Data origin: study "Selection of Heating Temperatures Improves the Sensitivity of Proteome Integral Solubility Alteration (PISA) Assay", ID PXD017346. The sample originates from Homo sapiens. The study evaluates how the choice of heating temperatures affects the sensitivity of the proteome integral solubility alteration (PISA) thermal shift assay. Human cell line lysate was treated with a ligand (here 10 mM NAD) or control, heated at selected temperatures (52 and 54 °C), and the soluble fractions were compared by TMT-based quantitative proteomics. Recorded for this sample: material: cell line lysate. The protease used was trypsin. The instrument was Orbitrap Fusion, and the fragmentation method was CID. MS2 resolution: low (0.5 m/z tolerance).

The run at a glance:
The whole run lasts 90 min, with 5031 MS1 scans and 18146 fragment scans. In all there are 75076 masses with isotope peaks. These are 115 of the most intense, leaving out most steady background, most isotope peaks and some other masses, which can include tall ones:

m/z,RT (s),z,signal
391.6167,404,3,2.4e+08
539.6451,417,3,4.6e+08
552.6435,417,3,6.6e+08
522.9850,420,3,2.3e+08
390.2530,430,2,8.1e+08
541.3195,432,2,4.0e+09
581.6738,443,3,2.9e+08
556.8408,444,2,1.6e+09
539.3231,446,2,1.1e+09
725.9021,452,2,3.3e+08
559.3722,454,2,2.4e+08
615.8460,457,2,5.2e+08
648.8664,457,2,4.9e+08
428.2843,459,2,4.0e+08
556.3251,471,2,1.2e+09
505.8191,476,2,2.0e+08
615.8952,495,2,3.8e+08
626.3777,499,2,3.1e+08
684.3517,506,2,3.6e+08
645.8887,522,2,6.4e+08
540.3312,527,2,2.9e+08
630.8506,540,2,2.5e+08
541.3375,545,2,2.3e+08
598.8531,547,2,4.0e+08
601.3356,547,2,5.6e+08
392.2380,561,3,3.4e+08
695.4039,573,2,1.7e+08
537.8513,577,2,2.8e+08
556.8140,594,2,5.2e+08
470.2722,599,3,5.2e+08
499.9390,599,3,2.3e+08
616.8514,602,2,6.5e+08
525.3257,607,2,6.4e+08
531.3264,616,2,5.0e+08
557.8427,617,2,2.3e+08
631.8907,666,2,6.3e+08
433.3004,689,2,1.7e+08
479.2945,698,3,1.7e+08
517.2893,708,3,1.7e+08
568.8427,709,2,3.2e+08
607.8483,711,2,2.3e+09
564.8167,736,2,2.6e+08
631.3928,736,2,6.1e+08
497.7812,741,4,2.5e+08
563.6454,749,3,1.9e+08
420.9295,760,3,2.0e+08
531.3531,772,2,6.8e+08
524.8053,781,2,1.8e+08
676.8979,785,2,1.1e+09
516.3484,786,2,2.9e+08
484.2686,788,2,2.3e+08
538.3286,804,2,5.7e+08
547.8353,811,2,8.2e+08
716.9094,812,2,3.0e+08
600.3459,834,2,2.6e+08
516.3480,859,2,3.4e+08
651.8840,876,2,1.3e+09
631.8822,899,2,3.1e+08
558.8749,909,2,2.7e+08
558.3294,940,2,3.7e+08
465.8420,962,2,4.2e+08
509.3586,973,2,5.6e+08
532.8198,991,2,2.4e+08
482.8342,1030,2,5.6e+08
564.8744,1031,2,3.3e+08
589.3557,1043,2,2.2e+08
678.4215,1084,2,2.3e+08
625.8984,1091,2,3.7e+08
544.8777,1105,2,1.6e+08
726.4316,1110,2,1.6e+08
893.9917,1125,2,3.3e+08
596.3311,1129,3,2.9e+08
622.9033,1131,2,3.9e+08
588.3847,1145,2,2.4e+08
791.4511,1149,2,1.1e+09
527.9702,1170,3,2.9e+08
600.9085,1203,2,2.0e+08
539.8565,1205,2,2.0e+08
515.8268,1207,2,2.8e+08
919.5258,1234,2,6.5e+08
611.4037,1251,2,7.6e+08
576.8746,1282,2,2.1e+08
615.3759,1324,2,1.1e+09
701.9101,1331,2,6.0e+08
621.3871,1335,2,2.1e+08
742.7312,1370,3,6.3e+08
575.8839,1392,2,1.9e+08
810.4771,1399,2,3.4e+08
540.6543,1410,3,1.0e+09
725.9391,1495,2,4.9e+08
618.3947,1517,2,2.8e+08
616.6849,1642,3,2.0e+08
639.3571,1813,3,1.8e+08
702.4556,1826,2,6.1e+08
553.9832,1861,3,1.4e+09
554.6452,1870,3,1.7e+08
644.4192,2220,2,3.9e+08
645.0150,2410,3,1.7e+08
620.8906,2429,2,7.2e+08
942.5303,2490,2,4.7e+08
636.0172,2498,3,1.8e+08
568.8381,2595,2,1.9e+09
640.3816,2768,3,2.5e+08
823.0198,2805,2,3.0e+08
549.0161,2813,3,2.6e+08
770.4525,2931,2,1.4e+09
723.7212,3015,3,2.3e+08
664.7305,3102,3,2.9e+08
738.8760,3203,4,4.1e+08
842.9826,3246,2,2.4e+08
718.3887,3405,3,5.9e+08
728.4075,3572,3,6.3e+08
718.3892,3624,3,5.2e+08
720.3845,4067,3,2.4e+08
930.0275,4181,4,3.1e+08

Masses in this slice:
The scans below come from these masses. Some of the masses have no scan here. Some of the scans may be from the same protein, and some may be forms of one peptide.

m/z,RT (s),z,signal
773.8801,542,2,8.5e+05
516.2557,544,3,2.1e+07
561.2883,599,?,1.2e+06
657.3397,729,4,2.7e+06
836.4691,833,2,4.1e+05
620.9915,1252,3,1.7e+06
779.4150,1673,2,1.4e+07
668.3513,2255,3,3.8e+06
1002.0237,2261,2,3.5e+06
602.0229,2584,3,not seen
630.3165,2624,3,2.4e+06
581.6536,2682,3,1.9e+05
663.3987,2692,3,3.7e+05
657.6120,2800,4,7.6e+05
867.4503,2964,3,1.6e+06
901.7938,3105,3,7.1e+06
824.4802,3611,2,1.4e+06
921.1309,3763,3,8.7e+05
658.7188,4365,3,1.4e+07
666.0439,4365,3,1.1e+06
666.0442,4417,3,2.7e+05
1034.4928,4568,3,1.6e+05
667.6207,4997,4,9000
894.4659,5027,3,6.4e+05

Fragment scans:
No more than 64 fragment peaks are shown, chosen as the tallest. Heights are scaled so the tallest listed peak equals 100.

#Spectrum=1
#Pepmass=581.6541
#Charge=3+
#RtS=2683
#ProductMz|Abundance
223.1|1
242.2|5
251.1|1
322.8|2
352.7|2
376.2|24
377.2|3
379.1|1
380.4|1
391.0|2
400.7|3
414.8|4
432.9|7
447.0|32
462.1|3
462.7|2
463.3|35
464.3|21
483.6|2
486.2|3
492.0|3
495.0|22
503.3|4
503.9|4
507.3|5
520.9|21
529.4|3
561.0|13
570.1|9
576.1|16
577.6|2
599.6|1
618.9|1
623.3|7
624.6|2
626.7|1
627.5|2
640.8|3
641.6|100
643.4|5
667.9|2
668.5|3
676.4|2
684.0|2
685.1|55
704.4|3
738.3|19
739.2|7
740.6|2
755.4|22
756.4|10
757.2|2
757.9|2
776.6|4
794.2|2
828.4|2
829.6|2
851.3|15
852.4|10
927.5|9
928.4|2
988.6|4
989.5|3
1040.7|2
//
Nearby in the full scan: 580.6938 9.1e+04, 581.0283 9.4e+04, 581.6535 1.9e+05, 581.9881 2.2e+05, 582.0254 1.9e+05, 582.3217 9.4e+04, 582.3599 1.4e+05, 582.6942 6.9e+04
Peptide matches:
- (tmt)-IWIIHLDMTSER (secure, 99%)
Source protein: MTRF1L release factor glutamine methyltransferase (HEMK1, Q9Y5R4)
Ion assignments: 623.3 (y5) | 738.3 (y6 +D) | 851.3 (y7 +L) | 495.0 (y8 2+ +H) | 755.4 (b4) | 447.0 (b5 2+ +H) | 503.3 (b6 2+ +L) | 561.0 (b7 2+ +D) | 667.9 (b9-H2O 2+) | 739.2 (y6 M+1) | 756.4 (b4 M+1) | 852.4 (y7 M+1)

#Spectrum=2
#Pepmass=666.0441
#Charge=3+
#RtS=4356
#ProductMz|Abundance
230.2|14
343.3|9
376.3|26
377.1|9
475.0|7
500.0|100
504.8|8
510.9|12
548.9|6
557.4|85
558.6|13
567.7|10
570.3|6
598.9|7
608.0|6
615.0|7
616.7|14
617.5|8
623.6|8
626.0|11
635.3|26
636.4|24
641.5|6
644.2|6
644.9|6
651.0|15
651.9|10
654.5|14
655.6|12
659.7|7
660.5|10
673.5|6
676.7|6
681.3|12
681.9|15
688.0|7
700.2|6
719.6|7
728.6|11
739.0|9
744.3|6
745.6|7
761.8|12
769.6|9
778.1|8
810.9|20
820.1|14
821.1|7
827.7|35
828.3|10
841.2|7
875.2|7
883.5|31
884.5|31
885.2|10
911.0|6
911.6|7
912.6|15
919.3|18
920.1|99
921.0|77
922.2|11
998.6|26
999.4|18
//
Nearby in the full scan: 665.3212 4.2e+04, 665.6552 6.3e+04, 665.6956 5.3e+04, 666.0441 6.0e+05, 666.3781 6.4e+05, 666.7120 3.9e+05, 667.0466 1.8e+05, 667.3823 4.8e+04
Peptide matches:
- (tmt)-LVNIVDDLVEC(cam)VK(tmt) with a sodium ion in place of a proton (+21.982 Da); the site is not settled (probable, 90%)
Source protein: Kit ligand (KITLG, P21583)
Ion assignments: 376.3 (y1 +K(tmt)) | 635.3 (y3 +C(cam)V) | 557.4 (y7 2+) | 615.0 (y8 2+ +D) | 778.1 (y11 2+ +NIV) | 827.7 (y12 2+ +V) | 343.3 (b1 +(tmt)-L) | 883.5 (b6) | 681.3 (b10 2+) | 810.9 (b12 2+ +C(cam)V) | 641.5 (a4) | 500.0 (y6 2+ or b7 2+) | 998.6 (y6 or b7) | 377.1 (y1 M+1)

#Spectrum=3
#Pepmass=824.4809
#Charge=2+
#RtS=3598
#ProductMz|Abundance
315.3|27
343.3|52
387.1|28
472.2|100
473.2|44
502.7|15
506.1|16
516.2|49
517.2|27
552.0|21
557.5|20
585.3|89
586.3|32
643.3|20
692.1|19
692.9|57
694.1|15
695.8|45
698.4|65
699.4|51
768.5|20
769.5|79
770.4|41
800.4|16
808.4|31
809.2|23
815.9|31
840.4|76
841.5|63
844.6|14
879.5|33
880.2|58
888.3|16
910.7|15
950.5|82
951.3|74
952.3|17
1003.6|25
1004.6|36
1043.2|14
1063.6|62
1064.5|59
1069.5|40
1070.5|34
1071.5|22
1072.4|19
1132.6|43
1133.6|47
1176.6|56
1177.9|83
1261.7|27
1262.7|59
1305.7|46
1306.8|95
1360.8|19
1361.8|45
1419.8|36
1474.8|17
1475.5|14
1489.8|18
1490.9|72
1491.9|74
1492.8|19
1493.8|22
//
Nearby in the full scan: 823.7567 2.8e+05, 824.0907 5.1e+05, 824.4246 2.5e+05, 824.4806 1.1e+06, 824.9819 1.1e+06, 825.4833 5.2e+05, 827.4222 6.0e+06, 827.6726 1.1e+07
Peptide matches:
- (tmt)-LELLAAYEEVIR (secure, 99%)
Source protein: Drebrin (DBN1, Q16643)
Ion assignments: 387.1 (y3 +VIR) | 516.2 (y4 +E) | 808.4 (y6 +YE) | 879.5 (y7 +A) | 950.5 (y8 +A) | 1063.6 (y9 +L) | 1176.6 (y10 +L) | 1305.7 (y11 +E) | 343.3 (b1 +(tmt)-L) | 472.2 (b2 +E) | 585.3 (b3 +L) | 698.4 (b4 +L) | 769.5 (b5 +A) | 840.4 (b6 +A) | 1003.6 (b7 +Y) | 1132.6 (b8 +E) | 1261.7 (b9 +E) | 1360.8 (b10 +V) | 315.3 (a1) | 473.2 (b2 M+1) | 586.3 (b3 M+1) | 770.4 (b5 M+1)

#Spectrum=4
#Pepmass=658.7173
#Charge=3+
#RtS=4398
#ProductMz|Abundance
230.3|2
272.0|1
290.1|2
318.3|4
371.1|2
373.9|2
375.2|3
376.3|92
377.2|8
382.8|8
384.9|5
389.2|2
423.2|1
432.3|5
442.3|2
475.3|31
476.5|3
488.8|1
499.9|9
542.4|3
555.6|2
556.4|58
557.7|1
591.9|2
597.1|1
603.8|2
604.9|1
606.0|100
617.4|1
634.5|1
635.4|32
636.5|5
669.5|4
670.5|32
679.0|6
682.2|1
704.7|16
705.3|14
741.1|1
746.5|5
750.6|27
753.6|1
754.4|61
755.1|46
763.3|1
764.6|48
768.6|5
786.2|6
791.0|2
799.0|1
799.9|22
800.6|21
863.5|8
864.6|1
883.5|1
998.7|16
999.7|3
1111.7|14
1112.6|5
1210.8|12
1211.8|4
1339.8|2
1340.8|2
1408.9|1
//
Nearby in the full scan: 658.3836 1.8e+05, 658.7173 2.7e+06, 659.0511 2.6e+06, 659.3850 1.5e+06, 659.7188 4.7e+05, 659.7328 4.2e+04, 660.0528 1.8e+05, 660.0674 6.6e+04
Against scan 2, this peptide measures about 21.98 Da lighter. The peaks in common include that scan's y1 and y3. Shifted by that mass, divided by the ion's charge: scan 2's b10 2+ to 670.5, b12 2+ to 799.9.
Peptide matches:
- (tmt)-LVNIVDDLVEC(cam)VK(tmt) (secure, 99%)
Source protein: Kit ligand (KITLG, P21583)
Ion assignments: 376.3 (y1 +K(tmt)) | 475.3 (y2 +V) | 635.4 (y3 +C(cam)) | 318.3 (y3 2+) | 764.6 (y4 +E) | 382.8 (y4 2+) | 863.5 (y5 +V) | 432.3 (y5 2+) | 669.5 (b4) | 768.6 (b5 +V) | 384.9 (b5 2+) | 998.7 (b7 +DD) | 499.9 (b7 2+) | 1111.7 (b8 +L) | 1210.8 (b9 +V) | 606.0 (b9 2+) | 1339.8 (b10 +E) | 670.5 (b10 2+) | 799.9 (b12 2+ +C(cam)V) | 746.5 (y4-H2O) | 556.4 (b3 or b8 2+) | 750.6 (b11 2+ or b5-H2O) | 377.2 (y1 M+1) | 476.5 (y2 M+1) | 636.5 (y3 M+1) | 864.6 (y5 M+1) | 999.7 (b7 M+1) | 1112.6 (b8 M+1) | 1211.8 (b9 M+1) | 1340.8 (b10 M+1)

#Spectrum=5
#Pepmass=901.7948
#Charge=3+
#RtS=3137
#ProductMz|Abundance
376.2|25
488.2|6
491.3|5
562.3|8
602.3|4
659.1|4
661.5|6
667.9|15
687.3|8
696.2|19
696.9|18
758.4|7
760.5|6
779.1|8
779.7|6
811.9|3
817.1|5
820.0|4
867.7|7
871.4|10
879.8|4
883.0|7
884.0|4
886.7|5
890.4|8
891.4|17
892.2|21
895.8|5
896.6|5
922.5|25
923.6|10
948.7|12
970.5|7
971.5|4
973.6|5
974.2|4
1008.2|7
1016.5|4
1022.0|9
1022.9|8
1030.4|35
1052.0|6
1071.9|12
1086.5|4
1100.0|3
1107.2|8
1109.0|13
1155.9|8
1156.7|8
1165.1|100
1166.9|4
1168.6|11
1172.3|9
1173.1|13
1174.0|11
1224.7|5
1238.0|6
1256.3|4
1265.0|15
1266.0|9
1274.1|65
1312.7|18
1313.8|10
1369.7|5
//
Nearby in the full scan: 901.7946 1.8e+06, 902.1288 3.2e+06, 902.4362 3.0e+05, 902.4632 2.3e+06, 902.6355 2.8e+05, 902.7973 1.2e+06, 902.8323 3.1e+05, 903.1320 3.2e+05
Peptide matches:
- (tmt)-EENGVLVLNDANFDNFVADK(tmt) with a sodium ion in place of a proton (+21.982 Da); the site is not settled (probable, 90%)
Source protein: Protein disulfide-isomerase A4 (PDIA4, P13667)
Ion assignments: 376.2 (y1 +K(tmt)) | 491.3 (y2 +D) | 562.3 (y3 +A) | 661.5 (y4 +V) | 922.5 (y6 +NF) | 696.2 (y10 2+) | 867.7 (y13 2+ +LND) | 973.6 (y15 2+ +LV) | 1109.0 (y18 2+ +NGV) | 1173.1 (y19 2+ +E) | 488.2 (b2 +(tmt)-EE) | 602.3 (b3 +N) | 659.1 (b4 +G) | 758.4 (b5 +V) | 871.4 (b6 +L) | 970.5 (b7 +V) | 1312.7 (b10 +LND) | 891.4 (b14 2+) | 948.7 (b15 2+ +N) | 1022.0 (b16 2+ +F) | 1071.9 (b17 2+ +V) | 1107.2 (b18 2+ +A) | 923.6 (y6 M+1) | 971.5 (b7 M+1) | 1313.8 (b10 M+1)

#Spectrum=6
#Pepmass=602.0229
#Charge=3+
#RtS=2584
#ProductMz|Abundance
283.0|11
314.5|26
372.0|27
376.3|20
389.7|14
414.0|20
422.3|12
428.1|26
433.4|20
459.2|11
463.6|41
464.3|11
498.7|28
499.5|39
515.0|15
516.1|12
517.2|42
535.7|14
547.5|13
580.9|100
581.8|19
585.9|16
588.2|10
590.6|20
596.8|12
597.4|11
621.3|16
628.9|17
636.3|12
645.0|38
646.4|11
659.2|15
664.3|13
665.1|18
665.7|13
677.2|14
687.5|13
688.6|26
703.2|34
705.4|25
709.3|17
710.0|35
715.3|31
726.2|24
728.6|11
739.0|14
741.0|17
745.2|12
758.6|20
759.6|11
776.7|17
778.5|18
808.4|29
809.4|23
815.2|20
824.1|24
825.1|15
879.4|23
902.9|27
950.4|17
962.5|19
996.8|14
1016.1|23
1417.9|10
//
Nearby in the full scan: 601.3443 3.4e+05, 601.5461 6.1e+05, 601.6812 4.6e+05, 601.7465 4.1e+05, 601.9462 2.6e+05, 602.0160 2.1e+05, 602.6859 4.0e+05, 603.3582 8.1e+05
Against scan 3, the neutral mass is about 156.10 Da heavier. The peaks in common include scan 3's y6, y7 and y8. Moved by the same mass: scan 3's b6 to 996.8 (b7 here), b9 to 1417.9 (b10 here).
Peptide matches:
- (tmt)-RLELLAAYEEVIR (secure, 99%)
Source protein: Drebrin (DBN1, Q16643)
Ion assignments: 808.4 (y6) | 879.4 (y7 +A) | 950.4 (y8 +A) | 710.0 (y12 2+) | 428.1 (b5 2+) | 463.6 (b6 2+ +A) | 996.8 (b7 +A) | 498.7 (b7 2+) | 645.0 (b9 2+ +YE) | 1417.9 (b10 +E) | 709.3 (b10 2+)

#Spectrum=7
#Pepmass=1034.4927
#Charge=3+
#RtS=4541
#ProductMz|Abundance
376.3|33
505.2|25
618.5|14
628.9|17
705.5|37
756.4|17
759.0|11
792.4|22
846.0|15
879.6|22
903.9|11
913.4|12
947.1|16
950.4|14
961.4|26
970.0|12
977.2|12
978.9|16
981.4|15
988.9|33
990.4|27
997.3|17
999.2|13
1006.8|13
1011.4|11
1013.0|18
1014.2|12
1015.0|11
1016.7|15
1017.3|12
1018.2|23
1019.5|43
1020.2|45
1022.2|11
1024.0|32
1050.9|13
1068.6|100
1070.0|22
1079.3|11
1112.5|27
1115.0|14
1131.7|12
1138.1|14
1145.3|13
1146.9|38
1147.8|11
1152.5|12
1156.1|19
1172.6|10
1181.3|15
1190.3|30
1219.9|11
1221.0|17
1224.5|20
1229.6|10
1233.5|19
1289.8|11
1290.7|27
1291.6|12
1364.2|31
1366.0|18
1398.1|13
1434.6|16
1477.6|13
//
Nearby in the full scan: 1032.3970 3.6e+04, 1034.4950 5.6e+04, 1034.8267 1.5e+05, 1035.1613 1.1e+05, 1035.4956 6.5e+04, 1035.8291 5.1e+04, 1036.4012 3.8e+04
Peptide matches: no peptide assigned

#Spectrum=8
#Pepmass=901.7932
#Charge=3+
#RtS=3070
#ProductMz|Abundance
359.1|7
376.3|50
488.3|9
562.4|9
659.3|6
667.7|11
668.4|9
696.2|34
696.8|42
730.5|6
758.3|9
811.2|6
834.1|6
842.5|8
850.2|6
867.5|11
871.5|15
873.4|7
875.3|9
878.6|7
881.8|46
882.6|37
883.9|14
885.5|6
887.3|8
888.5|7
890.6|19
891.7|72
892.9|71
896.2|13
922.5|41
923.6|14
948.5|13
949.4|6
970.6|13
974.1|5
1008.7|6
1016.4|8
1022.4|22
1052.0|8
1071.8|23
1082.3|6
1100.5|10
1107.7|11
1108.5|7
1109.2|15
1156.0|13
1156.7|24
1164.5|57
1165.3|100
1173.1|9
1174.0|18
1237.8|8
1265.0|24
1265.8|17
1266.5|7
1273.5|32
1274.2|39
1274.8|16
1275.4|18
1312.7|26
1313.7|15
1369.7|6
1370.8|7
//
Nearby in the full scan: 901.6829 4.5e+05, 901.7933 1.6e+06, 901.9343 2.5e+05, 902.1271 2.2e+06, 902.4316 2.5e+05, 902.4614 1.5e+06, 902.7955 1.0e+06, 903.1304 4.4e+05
The same precursor as scan 5. A modification may sit on another residue here, which would move the fragments between the two sites. Shared peaks include that scan's b15 2+, b16 2+, b17 2+, y1, y3, y6, y13 2+ and y19 2+.
Peptide matches:
- (tmt)-EENGVLVLNDANFDNFVADK(tmt) plus a sodium ion in place of a proton (+21.982 Da), site not determined (probable, 90%)
Source protein: Protein disulfide-isomerase A4 (PDIA4, P13667)
Ion assignments: 376.3 (y1 +K(tmt)) | 562.4 (y3 +AD) | 922.5 (y6 +NFV) | 1369.7 (y10) | 811.2 (y12 2+ +ND(na)) | 867.5 (y13 2+ +L) | 1173.1 (y19 2+) | 359.1 (b1 +(tmt)-E) | 488.3 (b2 +E) | 659.3 (b4 +NG) | 758.3 (b5 +V) | 871.5 (b6 +L) | 970.6 (b7 +V) | 667.7 (b10 2+ +LND(na)) | 834.1 (b13 2+ +ANF) | 891.7 (b14 2+ +D) | 948.5 (b15 2+ +N) | 1022.4 (b16 2+ +F) | 1071.8 (b17 2+ +V) | 1164.5 (b19 2+ +AD) | 896.2 (precursor-H2O 3+) | 923.6 (y6 M+1) | 1370.8 (y10 M+1)

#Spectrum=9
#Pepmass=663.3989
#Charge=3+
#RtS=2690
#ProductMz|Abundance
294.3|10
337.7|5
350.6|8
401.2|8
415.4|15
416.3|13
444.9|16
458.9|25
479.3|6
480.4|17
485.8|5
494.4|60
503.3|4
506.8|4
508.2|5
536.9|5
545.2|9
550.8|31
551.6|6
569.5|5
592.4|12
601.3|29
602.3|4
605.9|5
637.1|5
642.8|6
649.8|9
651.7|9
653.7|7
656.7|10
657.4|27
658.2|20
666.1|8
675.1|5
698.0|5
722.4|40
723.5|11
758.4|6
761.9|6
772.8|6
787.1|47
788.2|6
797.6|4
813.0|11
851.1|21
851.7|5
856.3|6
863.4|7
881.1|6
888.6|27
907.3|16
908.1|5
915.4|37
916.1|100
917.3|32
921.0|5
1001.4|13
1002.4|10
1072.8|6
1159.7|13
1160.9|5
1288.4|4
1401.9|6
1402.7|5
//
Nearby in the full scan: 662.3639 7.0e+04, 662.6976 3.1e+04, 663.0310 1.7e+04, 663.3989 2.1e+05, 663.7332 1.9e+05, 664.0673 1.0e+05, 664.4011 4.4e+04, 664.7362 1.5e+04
Peptide matches:
- (tmt)-K(tmt)LESALTELEQLR (secure, 99%)
Source protein: Nucleoprotein TPR (TPR, P12270)
Ion assignments: 545.2 (y4) | 444.9 (y7 2+ +TEL) | 1001.4 (y8 +L) | 536.9 (y9 2+ +A) | 1159.7 (y10 +S) | 1288.4 (y11 +E) | 294.3 (b1 2+ +(tmt)-K(tmt)) | 350.6 (b2 2+ +L) | 415.4 (b3 2+ +E) | 458.9 (b4 2+ +S) | 494.4 (b5 2+ +A) | 550.8 (b6 2+ +L) | 601.3 (b7 2+ +T) | 666.1 (b8 2+ +E) | 722.4 (b9 2+ +L) | 851.1 (b11 2+ +EQ) | 907.3 (b12 2+ +L) | 592.4 (b7-H2O 2+) | 656.7 (b8-H2O 2+) | 787.1 (y6 or b10 2+) | 1002.4 (y8 M+1)

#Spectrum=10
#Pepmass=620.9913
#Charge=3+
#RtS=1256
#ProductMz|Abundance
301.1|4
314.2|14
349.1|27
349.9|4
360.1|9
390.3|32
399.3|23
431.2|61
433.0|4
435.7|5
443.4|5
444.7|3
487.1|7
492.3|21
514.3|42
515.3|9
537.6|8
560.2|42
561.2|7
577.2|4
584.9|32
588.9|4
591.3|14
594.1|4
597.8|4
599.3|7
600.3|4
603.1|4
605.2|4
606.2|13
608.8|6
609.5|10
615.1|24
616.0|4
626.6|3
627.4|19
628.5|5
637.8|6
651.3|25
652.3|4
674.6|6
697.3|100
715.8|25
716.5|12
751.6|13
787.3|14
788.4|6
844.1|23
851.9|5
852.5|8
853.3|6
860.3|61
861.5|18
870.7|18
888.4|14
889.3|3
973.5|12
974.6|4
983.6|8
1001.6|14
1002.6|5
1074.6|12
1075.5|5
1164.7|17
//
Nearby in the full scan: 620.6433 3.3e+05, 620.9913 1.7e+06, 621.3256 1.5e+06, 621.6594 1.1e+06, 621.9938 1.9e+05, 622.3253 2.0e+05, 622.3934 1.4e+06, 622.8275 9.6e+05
Peptide matches:
- (tmt)-AAAALC(cam)TLYHEAGQR (secure, 99%)
Source protein: TNFAIP3-interacting protein 2 (TNIP2, Q8NFZ5)
Ion assignments: 360.1 (y3 +GQR) | 431.2 (y4 +A) | 560.2 (y5 +E) | 697.3 (y6 +H) | 349.1 (y6 2+) | 860.3 (y7 +Y) | 973.5 (y8 +L) | 1074.6 (y9 +T) | 301.1 (b1 +(tmt)-A) | 443.4 (b3 +AA) | 514.3 (b4 +A) | 627.4 (b5 +L) | 314.2 (b5 2+) | 787.3 (b6 +C(cam)) | 888.4 (b7 +T) | 444.7 (b7 2+) | 1001.6 (b8 +L) | 1164.7 (b9 +Y) | 651.3 (b10 2+ +H) | 715.8 (b11 2+ +E) | 751.6 (b12 2+ +A) | 844.1 (b14 2+ +GQ) | 608.8 (y10-H2O 2+) | 435.7 (b7-H2O 2+) | 983.6 (b8-H2O) | 492.3 (b8-H2O 2+) | 609.5 (b5-H2O or y10-NH3 2+) | 615.1 (precursor-H2O 3+) | 515.3 (b4 M+1) | 561.2 (y5 M+1) | 628.5 (b5 M+1) | 788.4 (b6 M+1) | 861.5 (y7 M+1) | 889.3 (b7 M+1) | 974.6 (y8 M+1) | 1002.6 (b8 M+1) | 1075.5 (y9 M+1)

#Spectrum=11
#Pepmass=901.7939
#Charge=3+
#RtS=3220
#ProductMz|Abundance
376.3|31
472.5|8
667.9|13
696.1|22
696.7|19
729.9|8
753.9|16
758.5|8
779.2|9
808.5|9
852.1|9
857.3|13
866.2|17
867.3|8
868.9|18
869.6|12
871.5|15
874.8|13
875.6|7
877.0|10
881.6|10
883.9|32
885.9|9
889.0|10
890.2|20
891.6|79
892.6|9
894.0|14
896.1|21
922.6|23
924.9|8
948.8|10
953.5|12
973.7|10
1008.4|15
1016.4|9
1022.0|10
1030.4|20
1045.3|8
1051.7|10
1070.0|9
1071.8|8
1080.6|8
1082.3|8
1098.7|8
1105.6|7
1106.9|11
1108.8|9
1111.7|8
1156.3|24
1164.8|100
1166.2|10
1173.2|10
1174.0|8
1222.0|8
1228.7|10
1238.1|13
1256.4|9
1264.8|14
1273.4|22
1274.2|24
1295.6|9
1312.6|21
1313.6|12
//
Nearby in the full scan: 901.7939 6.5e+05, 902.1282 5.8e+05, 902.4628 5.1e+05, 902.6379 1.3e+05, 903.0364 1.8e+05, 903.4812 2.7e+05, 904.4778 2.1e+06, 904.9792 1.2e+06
Peptide matches: none found

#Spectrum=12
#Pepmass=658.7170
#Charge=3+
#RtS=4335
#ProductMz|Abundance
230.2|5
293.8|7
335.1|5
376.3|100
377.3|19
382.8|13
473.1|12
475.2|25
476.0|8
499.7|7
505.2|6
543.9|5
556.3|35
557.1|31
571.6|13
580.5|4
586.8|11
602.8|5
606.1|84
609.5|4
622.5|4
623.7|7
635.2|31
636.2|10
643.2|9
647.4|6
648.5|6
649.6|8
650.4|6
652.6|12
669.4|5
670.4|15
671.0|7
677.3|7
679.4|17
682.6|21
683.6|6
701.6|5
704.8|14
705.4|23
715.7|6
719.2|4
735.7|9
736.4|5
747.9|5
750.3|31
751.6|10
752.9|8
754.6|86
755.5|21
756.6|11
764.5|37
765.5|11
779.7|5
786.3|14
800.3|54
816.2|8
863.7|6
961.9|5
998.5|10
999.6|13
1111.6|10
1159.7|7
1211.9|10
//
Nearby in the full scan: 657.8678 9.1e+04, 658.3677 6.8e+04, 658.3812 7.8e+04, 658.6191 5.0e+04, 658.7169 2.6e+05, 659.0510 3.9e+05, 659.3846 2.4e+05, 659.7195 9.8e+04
Same precursor as scan 4. Recurring here: that scan's b9 2+, b10 2+, b12 2+, y1, y2, y3, y4 and y4 2+.
Peptide matches:
- (tmt)-LVNIVDDLVEC(cam)VK(tmt) (secure, 99%)
Source protein: Kit ligand (KITLG, P21583)
Ion assignments: 376.3 (y1 +K(tmt)) | 475.2 (y2 +V) | 635.2 (y3 +C(cam)) | 764.5 (y4 +E) | 382.8 (y4 2+) | 669.4 (b4) | 998.5 (b7 +VDD) | 499.7 (b7 2+) | 1111.6 (b8 +L) | 606.1 (b9 2+ +V) | 670.4 (b10 2+ +E) | 750.3 (b11 2+ +C(cam)) | 800.3 (b12 2+ +V) | 556.3 (b3 or b8 2+) | 377.3 (y1 M+1) | 636.2 (y3 M+1) | 765.5 (y4 M+1)

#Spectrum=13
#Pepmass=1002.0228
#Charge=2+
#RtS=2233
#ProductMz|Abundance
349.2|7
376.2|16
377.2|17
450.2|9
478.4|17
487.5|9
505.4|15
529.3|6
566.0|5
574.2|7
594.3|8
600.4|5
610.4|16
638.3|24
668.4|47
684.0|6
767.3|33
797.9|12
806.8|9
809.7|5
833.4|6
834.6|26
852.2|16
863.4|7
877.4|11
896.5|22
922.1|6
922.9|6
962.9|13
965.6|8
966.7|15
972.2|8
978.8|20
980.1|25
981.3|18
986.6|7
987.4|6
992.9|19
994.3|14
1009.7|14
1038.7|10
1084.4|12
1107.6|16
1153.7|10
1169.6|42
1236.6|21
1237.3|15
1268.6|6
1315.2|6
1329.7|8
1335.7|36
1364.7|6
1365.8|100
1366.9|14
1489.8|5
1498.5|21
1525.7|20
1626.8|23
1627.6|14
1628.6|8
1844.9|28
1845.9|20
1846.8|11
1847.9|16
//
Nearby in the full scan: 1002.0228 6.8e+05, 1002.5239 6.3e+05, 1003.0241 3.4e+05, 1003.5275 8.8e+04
Peptide matches:
- (tmt)-FTC(cam)PVC(cam)LEVYEK(tmt) (secure, 99%)
Source protein: E3 ubiquitin-protein ligase RNF114 (RNF114, Q9Y508)
Ion assignments: 376.2 (y1 +K(tmt)) | 505.4 (y2 +E) | 668.4 (y3 +Y) | 767.3 (y4 +V) | 896.5 (y5 +E) | 1009.7 (y6 +L) | 1169.6 (y7 +C(cam)) | 1268.6 (y8 +V) | 1365.8 (y9 +P) | 1525.7 (y10 +C(cam)) | 1626.8 (y11 +T) | 377.2 (b1 +(tmt)-F) | 478.4 (b2 +T) | 638.3 (b3 +C(cam)) | 1107.6 (b7) | 1236.6 (b8 +E) | 1335.7 (b9 +V) | 349.2 (a1) | 450.2 (a2) | 610.4 (a3) | 992.9 (precursor-H2O 2+) | 1366.9 (y9 M+1)

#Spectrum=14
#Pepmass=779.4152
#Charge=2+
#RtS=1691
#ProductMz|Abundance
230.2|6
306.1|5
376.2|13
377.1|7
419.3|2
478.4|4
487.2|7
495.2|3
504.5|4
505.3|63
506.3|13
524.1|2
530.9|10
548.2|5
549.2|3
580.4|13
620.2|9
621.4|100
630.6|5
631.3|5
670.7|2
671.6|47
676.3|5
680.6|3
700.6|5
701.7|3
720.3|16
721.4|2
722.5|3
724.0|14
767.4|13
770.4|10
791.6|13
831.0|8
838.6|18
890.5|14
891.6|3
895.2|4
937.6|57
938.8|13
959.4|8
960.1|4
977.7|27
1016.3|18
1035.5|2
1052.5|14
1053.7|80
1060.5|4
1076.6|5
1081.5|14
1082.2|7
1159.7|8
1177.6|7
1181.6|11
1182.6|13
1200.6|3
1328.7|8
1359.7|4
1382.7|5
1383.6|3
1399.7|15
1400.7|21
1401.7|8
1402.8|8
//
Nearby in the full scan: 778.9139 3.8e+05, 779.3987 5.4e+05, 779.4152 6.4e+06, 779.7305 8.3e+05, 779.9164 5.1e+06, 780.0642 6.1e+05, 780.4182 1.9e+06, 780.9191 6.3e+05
Peptide matches:
- (tmt)-FEDVAFDEK(tmt) (secure, 99%)
Source protein: Protein disulfide-isomerase (P4HB, P07237)
Ion assignments: 376.2 (y1 +K(tmt)) | 505.3 (y2 +E) | 620.2 (y3 +D) | 767.4 (y4 +F) | 838.6 (y5 +A) | 937.6 (y6 +V) | 1052.5 (y7 +D) | 1181.6 (y8 +E) | 621.4 (b3 +(tmt)-FED) | 720.3 (b4 +V) | 791.6 (b5 +A) | 1053.7 (b7 +FD) | 1182.6 (b8 +E) | 487.2 (y2-H2O) | 478.4 (a2) | 770.4 (precursor-H2O 2+) | 721.4 (b4 M+1) | 938.8 (y6 M+1)

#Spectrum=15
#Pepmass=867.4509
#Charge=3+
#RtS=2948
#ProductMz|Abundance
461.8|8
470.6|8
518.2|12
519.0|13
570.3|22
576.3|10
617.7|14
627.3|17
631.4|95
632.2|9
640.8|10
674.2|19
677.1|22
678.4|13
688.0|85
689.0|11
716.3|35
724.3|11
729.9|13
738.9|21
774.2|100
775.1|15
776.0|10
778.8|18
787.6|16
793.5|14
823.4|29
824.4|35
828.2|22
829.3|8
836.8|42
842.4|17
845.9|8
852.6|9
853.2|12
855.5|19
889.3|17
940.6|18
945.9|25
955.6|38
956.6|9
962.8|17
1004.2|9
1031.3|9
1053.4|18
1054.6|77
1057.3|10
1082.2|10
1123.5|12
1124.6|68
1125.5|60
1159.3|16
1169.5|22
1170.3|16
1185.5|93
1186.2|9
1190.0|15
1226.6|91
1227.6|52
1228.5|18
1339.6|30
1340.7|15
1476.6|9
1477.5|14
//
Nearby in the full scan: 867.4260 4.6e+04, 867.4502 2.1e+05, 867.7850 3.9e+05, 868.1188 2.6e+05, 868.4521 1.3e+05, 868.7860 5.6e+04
Peptide matches:
- (tmt)-QLVGPESIAHIGDVMFTGTADGR (secure, 99%)
Source protein: Adipocyte plasma membrane-associated protein (APMAP, Q9HDC9)
Ion assignments: 576.3 (y6) | 677.1 (y7 +T) | 824.4 (y8 +F) | 955.6 (y9 +M) | 1054.6 (y10 +V) | 1169.5 (y11 +D) | 1226.6 (y12 +G) | 1339.6 (y13 +I) | 1476.6 (y14 +H) | 738.9 (y14 2+) | 570.3 (b3 +(tmt)-QLV) | 627.3 (b4 +G) | 724.3 (b5 +P) | 940.6 (b7 +ES) | 1124.6 (b9 +IA) | 631.4 (b10 2+ +H) | 688.0 (b11 2+ +I) | 716.3 (b12 2+ +G) | 823.4 (b14 2+ +DV) | 889.3 (b15 2+ +M) | 962.8 (b16 2+ +F) | 1185.5 (b21 2+) | 1004.2 (b17-H2O 2+) | 774.2 (b13 2+ or y15 2+) | 956.6 (y9 M+1) | 1125.5 (b9 M+1) | 1227.6 (y12 M+1) | 1340.7 (y13 M+1)

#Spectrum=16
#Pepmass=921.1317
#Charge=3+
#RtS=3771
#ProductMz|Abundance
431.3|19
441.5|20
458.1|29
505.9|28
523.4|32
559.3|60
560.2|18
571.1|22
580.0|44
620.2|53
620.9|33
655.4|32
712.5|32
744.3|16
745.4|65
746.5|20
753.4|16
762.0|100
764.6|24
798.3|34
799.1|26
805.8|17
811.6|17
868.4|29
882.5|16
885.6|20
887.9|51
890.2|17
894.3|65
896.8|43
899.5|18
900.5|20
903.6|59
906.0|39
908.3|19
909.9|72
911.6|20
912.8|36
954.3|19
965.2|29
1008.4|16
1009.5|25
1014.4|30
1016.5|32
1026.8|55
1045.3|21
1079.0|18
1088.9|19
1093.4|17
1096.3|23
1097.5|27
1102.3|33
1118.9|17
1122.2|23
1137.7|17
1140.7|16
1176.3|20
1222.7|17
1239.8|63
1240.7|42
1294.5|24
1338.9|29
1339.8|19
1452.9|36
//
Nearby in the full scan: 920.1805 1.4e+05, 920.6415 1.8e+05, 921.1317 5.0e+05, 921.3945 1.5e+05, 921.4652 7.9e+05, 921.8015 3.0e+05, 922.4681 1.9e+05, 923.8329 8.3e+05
Peptide matches:
- (tmt)-LDINLLDNVVNC(triox)LYHGEGAQQR (probable, 85%)
- something unlisted (outside chance, 15%)
Source protein: Exportin-1 (XPO1, O14980)
Ion assignments: 431.3 (y3 +QQR) | 559.3 (y5 +GA) | 745.4 (y7 +GE) | 882.5 (y8 +H) | 523.4 (y9 2+ +Y) | 580.0 (y10 2+ +L) | 655.4 (y11 2+ +C(triox)) | 712.5 (y12 2+ +N) | 762.0 (y13 2+ +V) | 811.6 (y14 2+ +V) | 868.4 (y15 2+ +N) | 1096.3 (y19 2+) | 911.6 (b6) | 1140.7 (b8 +DN) | 1239.8 (b9 +V) | 1338.9 (b10 +V) | 1452.9 (b11 +N) | 1102.3 (b17 2+) | 1294.5 (b21 2+) | 1222.7 (b9-NH3) | 560.2 (y5 M+1) | 746.5 (y7 M+1) | 1240.7 (b9 M+1) | 1339.8 (b10 M+1)

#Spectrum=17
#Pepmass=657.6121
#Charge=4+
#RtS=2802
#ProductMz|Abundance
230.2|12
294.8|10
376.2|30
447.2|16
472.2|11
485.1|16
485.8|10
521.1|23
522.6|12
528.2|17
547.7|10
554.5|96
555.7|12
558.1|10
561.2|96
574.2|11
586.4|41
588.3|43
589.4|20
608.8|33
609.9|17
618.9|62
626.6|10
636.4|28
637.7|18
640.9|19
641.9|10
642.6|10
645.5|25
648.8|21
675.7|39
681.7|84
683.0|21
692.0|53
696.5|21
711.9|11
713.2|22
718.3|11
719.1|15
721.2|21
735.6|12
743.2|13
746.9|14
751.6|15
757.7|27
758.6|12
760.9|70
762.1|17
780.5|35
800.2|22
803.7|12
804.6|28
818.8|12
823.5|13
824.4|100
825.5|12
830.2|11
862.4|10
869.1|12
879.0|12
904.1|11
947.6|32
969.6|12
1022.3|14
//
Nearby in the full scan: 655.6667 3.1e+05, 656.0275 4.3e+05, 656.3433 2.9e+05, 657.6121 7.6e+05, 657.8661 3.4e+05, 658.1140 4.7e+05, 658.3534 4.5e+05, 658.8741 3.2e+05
Peptide matches:
- (tmt)-SQLYPEVPPEEFRPFLAK(tmt) with a sodium ion in place of a proton (+21.982 Da) (unlocalised) (probable, 90%)
Source protein: COMM domain-containing protein 1 (COMMD1, Q8N668)
Ion assignments: 376.2 (y1 +K(tmt)) | 447.2 (y2 +A) | 804.6 (y5 +PFL) | 554.5 (y7 2+ +FR) | 618.9 (y8 2+ +E) | 780.5 (y11 2+ +PPE) | 830.2 (y12 2+ +V) | 558.1 (b3 +(tmt)-SQL) | 721.2 (b4 +Y) | 969.6 (b6 +PE(na)) | 696.5 (b10 2+) | 760.9 (b11 2+ +E)

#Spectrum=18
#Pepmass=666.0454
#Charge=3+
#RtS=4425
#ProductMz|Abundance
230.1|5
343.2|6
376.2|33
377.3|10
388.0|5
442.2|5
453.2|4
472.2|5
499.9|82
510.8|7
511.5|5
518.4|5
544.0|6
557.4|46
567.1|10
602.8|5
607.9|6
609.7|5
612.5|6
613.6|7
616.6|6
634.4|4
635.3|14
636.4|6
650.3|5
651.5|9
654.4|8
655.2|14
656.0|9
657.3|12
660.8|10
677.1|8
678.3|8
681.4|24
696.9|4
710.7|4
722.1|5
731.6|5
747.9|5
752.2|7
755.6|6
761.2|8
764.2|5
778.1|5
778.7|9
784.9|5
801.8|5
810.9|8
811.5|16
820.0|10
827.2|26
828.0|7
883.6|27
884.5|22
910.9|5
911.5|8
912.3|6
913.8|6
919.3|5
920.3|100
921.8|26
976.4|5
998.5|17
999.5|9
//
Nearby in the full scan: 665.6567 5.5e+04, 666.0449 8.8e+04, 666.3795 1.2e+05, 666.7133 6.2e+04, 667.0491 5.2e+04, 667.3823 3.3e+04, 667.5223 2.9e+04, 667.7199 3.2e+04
Peptide matches:
- (tmt)-LVNIVDDLVEC(cam)VK(tmt) plus a sodium ion in place of a proton (+21.982 Da), site not determined (uncertain, 45%)
- (tmt)-PLALGADISMYSATK(tmt) (outside chance, 5%)
- something unlisted (uncertain, 50%)
Different peptides fit this precursor.
Source protein: Kit ligand (KITLG, P21583), if the peptide is right
Ion assignments (best match): 376.2 (y1 +K(tmt)) | 635.3 (y3 +C(cam)V) | 557.4 (y7 2+) | 778.1 (y11 2+) | 343.2 (b1 +(tmt)-L) | 883.6 (b6) | 681.4 (b10 2+) | 810.9 (b12 2+ +C(cam)V) | 499.9 (y6 2+ or b7 2+) | 998.5 (y6 or b7) | 377.3 (y1 M+1) | 636.4 (y3 M+1)

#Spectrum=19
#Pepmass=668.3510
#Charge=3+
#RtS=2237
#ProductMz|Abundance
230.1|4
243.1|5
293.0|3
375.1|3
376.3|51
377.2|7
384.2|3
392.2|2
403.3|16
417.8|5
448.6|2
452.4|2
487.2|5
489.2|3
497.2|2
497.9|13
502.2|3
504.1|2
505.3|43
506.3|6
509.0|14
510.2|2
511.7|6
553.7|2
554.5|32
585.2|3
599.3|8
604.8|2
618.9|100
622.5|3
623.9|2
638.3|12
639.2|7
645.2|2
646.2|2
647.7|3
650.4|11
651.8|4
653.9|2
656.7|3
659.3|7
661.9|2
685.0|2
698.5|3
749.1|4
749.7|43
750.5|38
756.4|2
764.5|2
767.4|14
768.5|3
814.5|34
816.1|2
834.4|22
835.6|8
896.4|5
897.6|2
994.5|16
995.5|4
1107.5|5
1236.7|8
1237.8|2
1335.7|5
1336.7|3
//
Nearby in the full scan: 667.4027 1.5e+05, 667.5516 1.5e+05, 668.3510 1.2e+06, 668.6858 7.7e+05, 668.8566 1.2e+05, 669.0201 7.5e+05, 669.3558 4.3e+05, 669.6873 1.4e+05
Same neutral mass as scan 13, in a different charge state and at about the same time. The peaks in common include scan 13's b3, b7, b8, b9, y1, y2, y4 and y5.
Peptide matches:
- (tmt)-FTC(cam)PVC(cam)LEVYEK(tmt) (secure, 99%)
Source protein: E3 ubiquitin-protein ligase RNF114 (RNF114, Q9Y508)
Ion assignments: 376.3 (y1 +K(tmt)) | 505.3 (y2 +E) | 767.4 (y4 +VY) | 384.2 (y4 2+) | 896.4 (y5 +E) | 585.2 (y7 2+ +C(cam)L) | 638.3 (b3 +(tmt)-FTC(cam)) | 834.4 (b5 +PV) | 994.5 (b6 +C(cam)) | 497.9 (b6 2+) | 1107.5 (b7 +L) | 554.5 (b7 2+) | 1236.7 (b8 +E) | 618.9 (b8 2+) | 1335.7 (b9 +V) | 749.7 (b10 2+ +Y) | 814.5 (b11 2+ +E) | 487.2 (y2-H2O) | 650.4 (y3-H2O) | 659.3 (b9-H2O 2+) | 506.3 (y2 M+1) | 768.5 (y4 M+1) | 835.6 (b5 M+1) | 897.6 (y5 M+1) | 995.5 (b6 M+1) | 1237.8 (b8 M+1) | 1336.7 (b9 M+1)

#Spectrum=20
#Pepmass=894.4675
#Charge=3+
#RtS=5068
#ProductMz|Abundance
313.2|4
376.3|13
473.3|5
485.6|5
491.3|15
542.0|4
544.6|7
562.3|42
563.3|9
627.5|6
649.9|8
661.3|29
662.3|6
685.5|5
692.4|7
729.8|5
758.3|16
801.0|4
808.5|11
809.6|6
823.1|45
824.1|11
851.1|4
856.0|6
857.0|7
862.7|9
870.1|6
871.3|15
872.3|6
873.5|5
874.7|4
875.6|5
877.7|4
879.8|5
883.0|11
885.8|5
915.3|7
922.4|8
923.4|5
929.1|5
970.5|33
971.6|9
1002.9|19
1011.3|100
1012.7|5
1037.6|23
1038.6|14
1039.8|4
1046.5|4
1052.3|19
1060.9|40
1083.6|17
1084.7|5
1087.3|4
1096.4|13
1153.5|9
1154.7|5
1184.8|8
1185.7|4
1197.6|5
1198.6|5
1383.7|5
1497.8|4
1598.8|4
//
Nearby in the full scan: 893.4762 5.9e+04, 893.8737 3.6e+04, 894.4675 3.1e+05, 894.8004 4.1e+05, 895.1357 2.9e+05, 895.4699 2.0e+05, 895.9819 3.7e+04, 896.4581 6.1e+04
Against scan 8, the neutral mass is about 21.98 Da lighter. Shared peaks include scan 8's b5, b7, y1, y3 and y6. Moved by the same mass, divided by the ion's charge: scan 8's b13 2+ to 823.1, b16 2+ to 1011.3, b17 2+ to 1060.9.
Peptide matches:
- (tmt)-EENGVLVLNDANFDNFVADK(tmt) (secure, 99%)
Source protein: Protein disulfide-isomerase A4 (PDIA4, P13667)
Ion assignments: 376.3 (y1 +K(tmt)) | 491.3 (y2 +D) | 562.3 (y3 +A) | 661.3 (y4 +V) | 808.5 (y5 +F) | 922.4 (y6 +N) | 1037.6 (y7 +D) | 649.9 (y9 2+ +NF) | 685.5 (y10 2+ +A) | 1598.8 (y12 +ND) | 758.3 (b5) | 970.5 (b7 +LV) | 1083.6 (b8 +L) | 1197.6 (b9 +N) | 1383.7 (b11 +DA) | 692.4 (b11 2+) | 1497.8 (b12 +N) | 823.1 (b13 2+ +F) | 1011.3 (b16 2+ +DNF) | 1060.9 (b17 2+ +V) | 1096.4 (b18 2+ +A) | 473.3 (y2-H2O) | 871.3 (b6 or b14-H2O 2+) | 1002.9 (y16-H2O 2+ or b16-NH3 2+) | 563.3 (y3 M+1) | 662.3 (y4 M+1) | 809.6 (y5 M+1) | 923.4 (y6 M+1) | 971.6 (b7 M+1) | 1038.6 (y7 M+1) | 1084.7 (b8 M+1)

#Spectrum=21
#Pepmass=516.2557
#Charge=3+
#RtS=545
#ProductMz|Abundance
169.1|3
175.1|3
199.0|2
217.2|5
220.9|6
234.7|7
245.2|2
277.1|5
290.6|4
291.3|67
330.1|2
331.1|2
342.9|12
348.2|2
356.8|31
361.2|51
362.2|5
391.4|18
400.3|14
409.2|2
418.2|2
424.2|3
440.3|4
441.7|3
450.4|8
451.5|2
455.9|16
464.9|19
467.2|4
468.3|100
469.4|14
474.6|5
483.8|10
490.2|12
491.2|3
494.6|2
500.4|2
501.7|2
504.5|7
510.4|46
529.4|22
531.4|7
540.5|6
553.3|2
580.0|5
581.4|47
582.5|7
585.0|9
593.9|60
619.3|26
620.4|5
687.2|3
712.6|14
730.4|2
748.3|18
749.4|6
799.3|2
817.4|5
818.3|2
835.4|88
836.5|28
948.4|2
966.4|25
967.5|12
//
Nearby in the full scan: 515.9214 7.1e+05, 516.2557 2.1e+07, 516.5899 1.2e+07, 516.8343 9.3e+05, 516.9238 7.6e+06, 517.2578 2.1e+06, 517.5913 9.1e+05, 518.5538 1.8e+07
Peptide matches:
- (tmt)-THLMSEEEWR (secure, 99%)
Source protein: Cyclin-dependent kinases regulatory subunit 2 (CKS2, P33552)
Ion assignments: 175.1 (y1 +R) | 361.2 (y2 +W) | 490.2 (y3 +E) | 619.3 (y4 +E) | 748.3 (y5 +E) | 835.4 (y6 +S) | 418.2 (y6 2+) | 966.4 (y7 +M) | 483.8 (y7 2+) | 540.5 (y8 2+ +L) | 331.1 (b1 +(tmt)-T) | 468.3 (b2 +H) | 234.7 (b2 2+) | 581.4 (b3 +L) | 291.3 (b3 2+) | 356.8 (b4 2+ +M) | 400.3 (b5 2+ +S) | 464.9 (b6 2+ +E) | 529.4 (b7 2+ +E) | 593.9 (b8 2+ +E) | 817.4 (y6-H2O) | 450.4 (b2-H2O) | 391.4 (b5-H2O 2+) | 455.9 (b6-H2O 2+) | 585.0 (b8-H2O 2+) | 440.3 (a2) | 510.4 (precursor-H2O 3+) | 362.2 (y2 M+1) | 451.5 (b2-H2O M+1) | 469.4 (b2 M+1) | 491.2 (y3 M+1) | 582.5 (b3 M+1) | 620.4 (y4 M+1) | 749.4 (y5 M+1) | 836.5 (y6 M+1) | 967.5 (y7 M+1)

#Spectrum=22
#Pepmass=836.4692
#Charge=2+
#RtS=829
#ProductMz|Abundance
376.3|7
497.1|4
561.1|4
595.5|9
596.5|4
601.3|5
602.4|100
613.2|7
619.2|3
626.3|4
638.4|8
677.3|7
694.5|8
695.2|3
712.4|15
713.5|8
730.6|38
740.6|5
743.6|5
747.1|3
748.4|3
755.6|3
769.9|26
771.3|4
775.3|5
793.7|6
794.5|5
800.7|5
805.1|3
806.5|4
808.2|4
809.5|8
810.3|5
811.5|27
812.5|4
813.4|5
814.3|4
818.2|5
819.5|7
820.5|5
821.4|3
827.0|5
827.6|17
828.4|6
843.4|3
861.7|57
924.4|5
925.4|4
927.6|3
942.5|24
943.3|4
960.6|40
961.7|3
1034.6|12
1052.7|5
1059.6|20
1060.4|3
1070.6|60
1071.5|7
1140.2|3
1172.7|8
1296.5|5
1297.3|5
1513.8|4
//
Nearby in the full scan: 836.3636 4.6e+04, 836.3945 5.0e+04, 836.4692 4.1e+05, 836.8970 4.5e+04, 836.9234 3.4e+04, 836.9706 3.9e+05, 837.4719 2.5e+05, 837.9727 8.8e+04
Peptide matches:
- VSQGQLVVMQPEK(tmt) (secure, 99%)
Source protein: Protein disulfide-isomerase A4 (PDIA4, P13667)
Ion assignments: 376.3 (y1 +K(tmt)) | 602.4 (y3 +PE) | 730.6 (y4 +Q) | 861.7 (y5 +M) | 960.6 (y6 +V) | 1059.6 (y7 +V) | 1172.7 (y8 +L) | 712.4 (b7) | 811.5 (b8 +V) | 942.5 (b9 +M) | 1070.6 (b10 +Q) | 843.4 (y5-H2O) | 694.5 (b7-H2O) | 924.4 (b9-H2O) | 827.6 (precursor-H2O 2+) | 812.5 (b8 M+1) | 943.3 (b9 M+1) | 961.7 (y6 M+1) | 1071.5 (b10 M+1)

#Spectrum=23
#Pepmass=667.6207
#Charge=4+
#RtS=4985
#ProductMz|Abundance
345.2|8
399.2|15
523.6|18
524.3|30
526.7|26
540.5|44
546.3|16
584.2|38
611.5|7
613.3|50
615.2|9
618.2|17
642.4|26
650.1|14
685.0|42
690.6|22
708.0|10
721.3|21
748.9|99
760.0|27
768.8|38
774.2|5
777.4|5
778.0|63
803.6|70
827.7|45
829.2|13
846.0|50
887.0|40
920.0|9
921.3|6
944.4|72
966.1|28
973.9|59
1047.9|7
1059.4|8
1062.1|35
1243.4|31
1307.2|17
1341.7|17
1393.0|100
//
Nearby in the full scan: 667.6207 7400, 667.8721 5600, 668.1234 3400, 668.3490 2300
Peptide matches: unknown

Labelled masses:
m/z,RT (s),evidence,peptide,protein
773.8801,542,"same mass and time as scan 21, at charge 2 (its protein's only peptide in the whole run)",(tmt)-THLMSEEEWR,CKS2 (rests on one peptide)
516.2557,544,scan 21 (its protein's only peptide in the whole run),(tmt)-THLMSEEEWR,CKS2 (rests on one peptide)
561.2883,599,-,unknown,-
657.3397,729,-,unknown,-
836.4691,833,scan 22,VSQGQLVVMQPEK(tmt),PDIA4
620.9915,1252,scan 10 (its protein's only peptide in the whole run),(tmt)-AAAALC(cam)TLYHEAGQR,TNIP2 (rests on one peptide)
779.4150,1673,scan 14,(tmt)-FEDVAFDEK(tmt),P4HB
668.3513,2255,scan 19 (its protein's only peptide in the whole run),(tmt)-FTC(cam)PVC(cam)LEVYEK(tmt),RNF114 (rests on one peptide)
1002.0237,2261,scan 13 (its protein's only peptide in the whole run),(tmt)-FTC(cam)PVC(cam)LEVYEK(tmt),RNF114 (rests on one peptide)
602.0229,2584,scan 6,(tmt)-RLELLAAYEEVIR,DBN1
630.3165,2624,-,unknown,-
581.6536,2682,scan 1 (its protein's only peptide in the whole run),(tmt)-IWIIHLDMTSER,HEMK1 (rests on one peptide)
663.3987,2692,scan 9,(tmt)-K(tmt)LESALTELEQLR,TPR
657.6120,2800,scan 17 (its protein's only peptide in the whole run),(tmt)-SQLYPEVPPEEFRPFLAK(tmt) with a sodium ion in place of a proton (+21.982 Da) (unlocalised),COMMD1 (rests on one peptide)
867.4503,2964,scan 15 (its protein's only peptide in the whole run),(tmt)-QLVGPESIAHIGDVMFTGTADGR,APMAP (rests on one peptide)
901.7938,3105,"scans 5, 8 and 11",(tmt)-EENGVLVLNDANFDNFVADK(tmt) with a sodium ion in place of a proton (+21.982 Da); the site is not settled,PDIA4
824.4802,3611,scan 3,(tmt)-LELLAAYEEVIR,DBN1
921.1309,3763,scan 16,(tmt)-LDINLLDNVVNC(triox)LYHGEGAQQR,XPO1
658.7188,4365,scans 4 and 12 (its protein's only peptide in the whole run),(tmt)-LVNIVDDLVEC(cam)VK(tmt),KITLG (rests on one peptide)
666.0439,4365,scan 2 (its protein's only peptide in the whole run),(tmt)-LVNIVDDLVEC(cam)VK(tmt) + a sodium ion in place of a proton (+21.982 Da) (site open),KITLG (rests on one peptide)
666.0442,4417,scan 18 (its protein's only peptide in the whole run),"(tmt)-LVNIVDDLVEC(cam)VK(tmt) plus a sodium ion in place of a proton (+21.982 Da), site not determined (only a guess)","KITLG, if the peptide is right (rests on one peptide)"
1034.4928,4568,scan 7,unknown,-
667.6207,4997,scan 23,unknown,-
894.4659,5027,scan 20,(tmt)-EENGVLVLNDANFDNFVADK(tmt),PDIA4

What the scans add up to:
- Scans 3 and 6: 2 peptides of Drebrin (DBN1, Q16643). These scans cover residues 10-22 of its 649 residues.
- Scans 5, 8, 20 and 22: 2 peptides of Protein disulfide-isomerase A4 (PDIA4, P13667). These scans cover residues 60-79 and 350-362 of its 645 residues.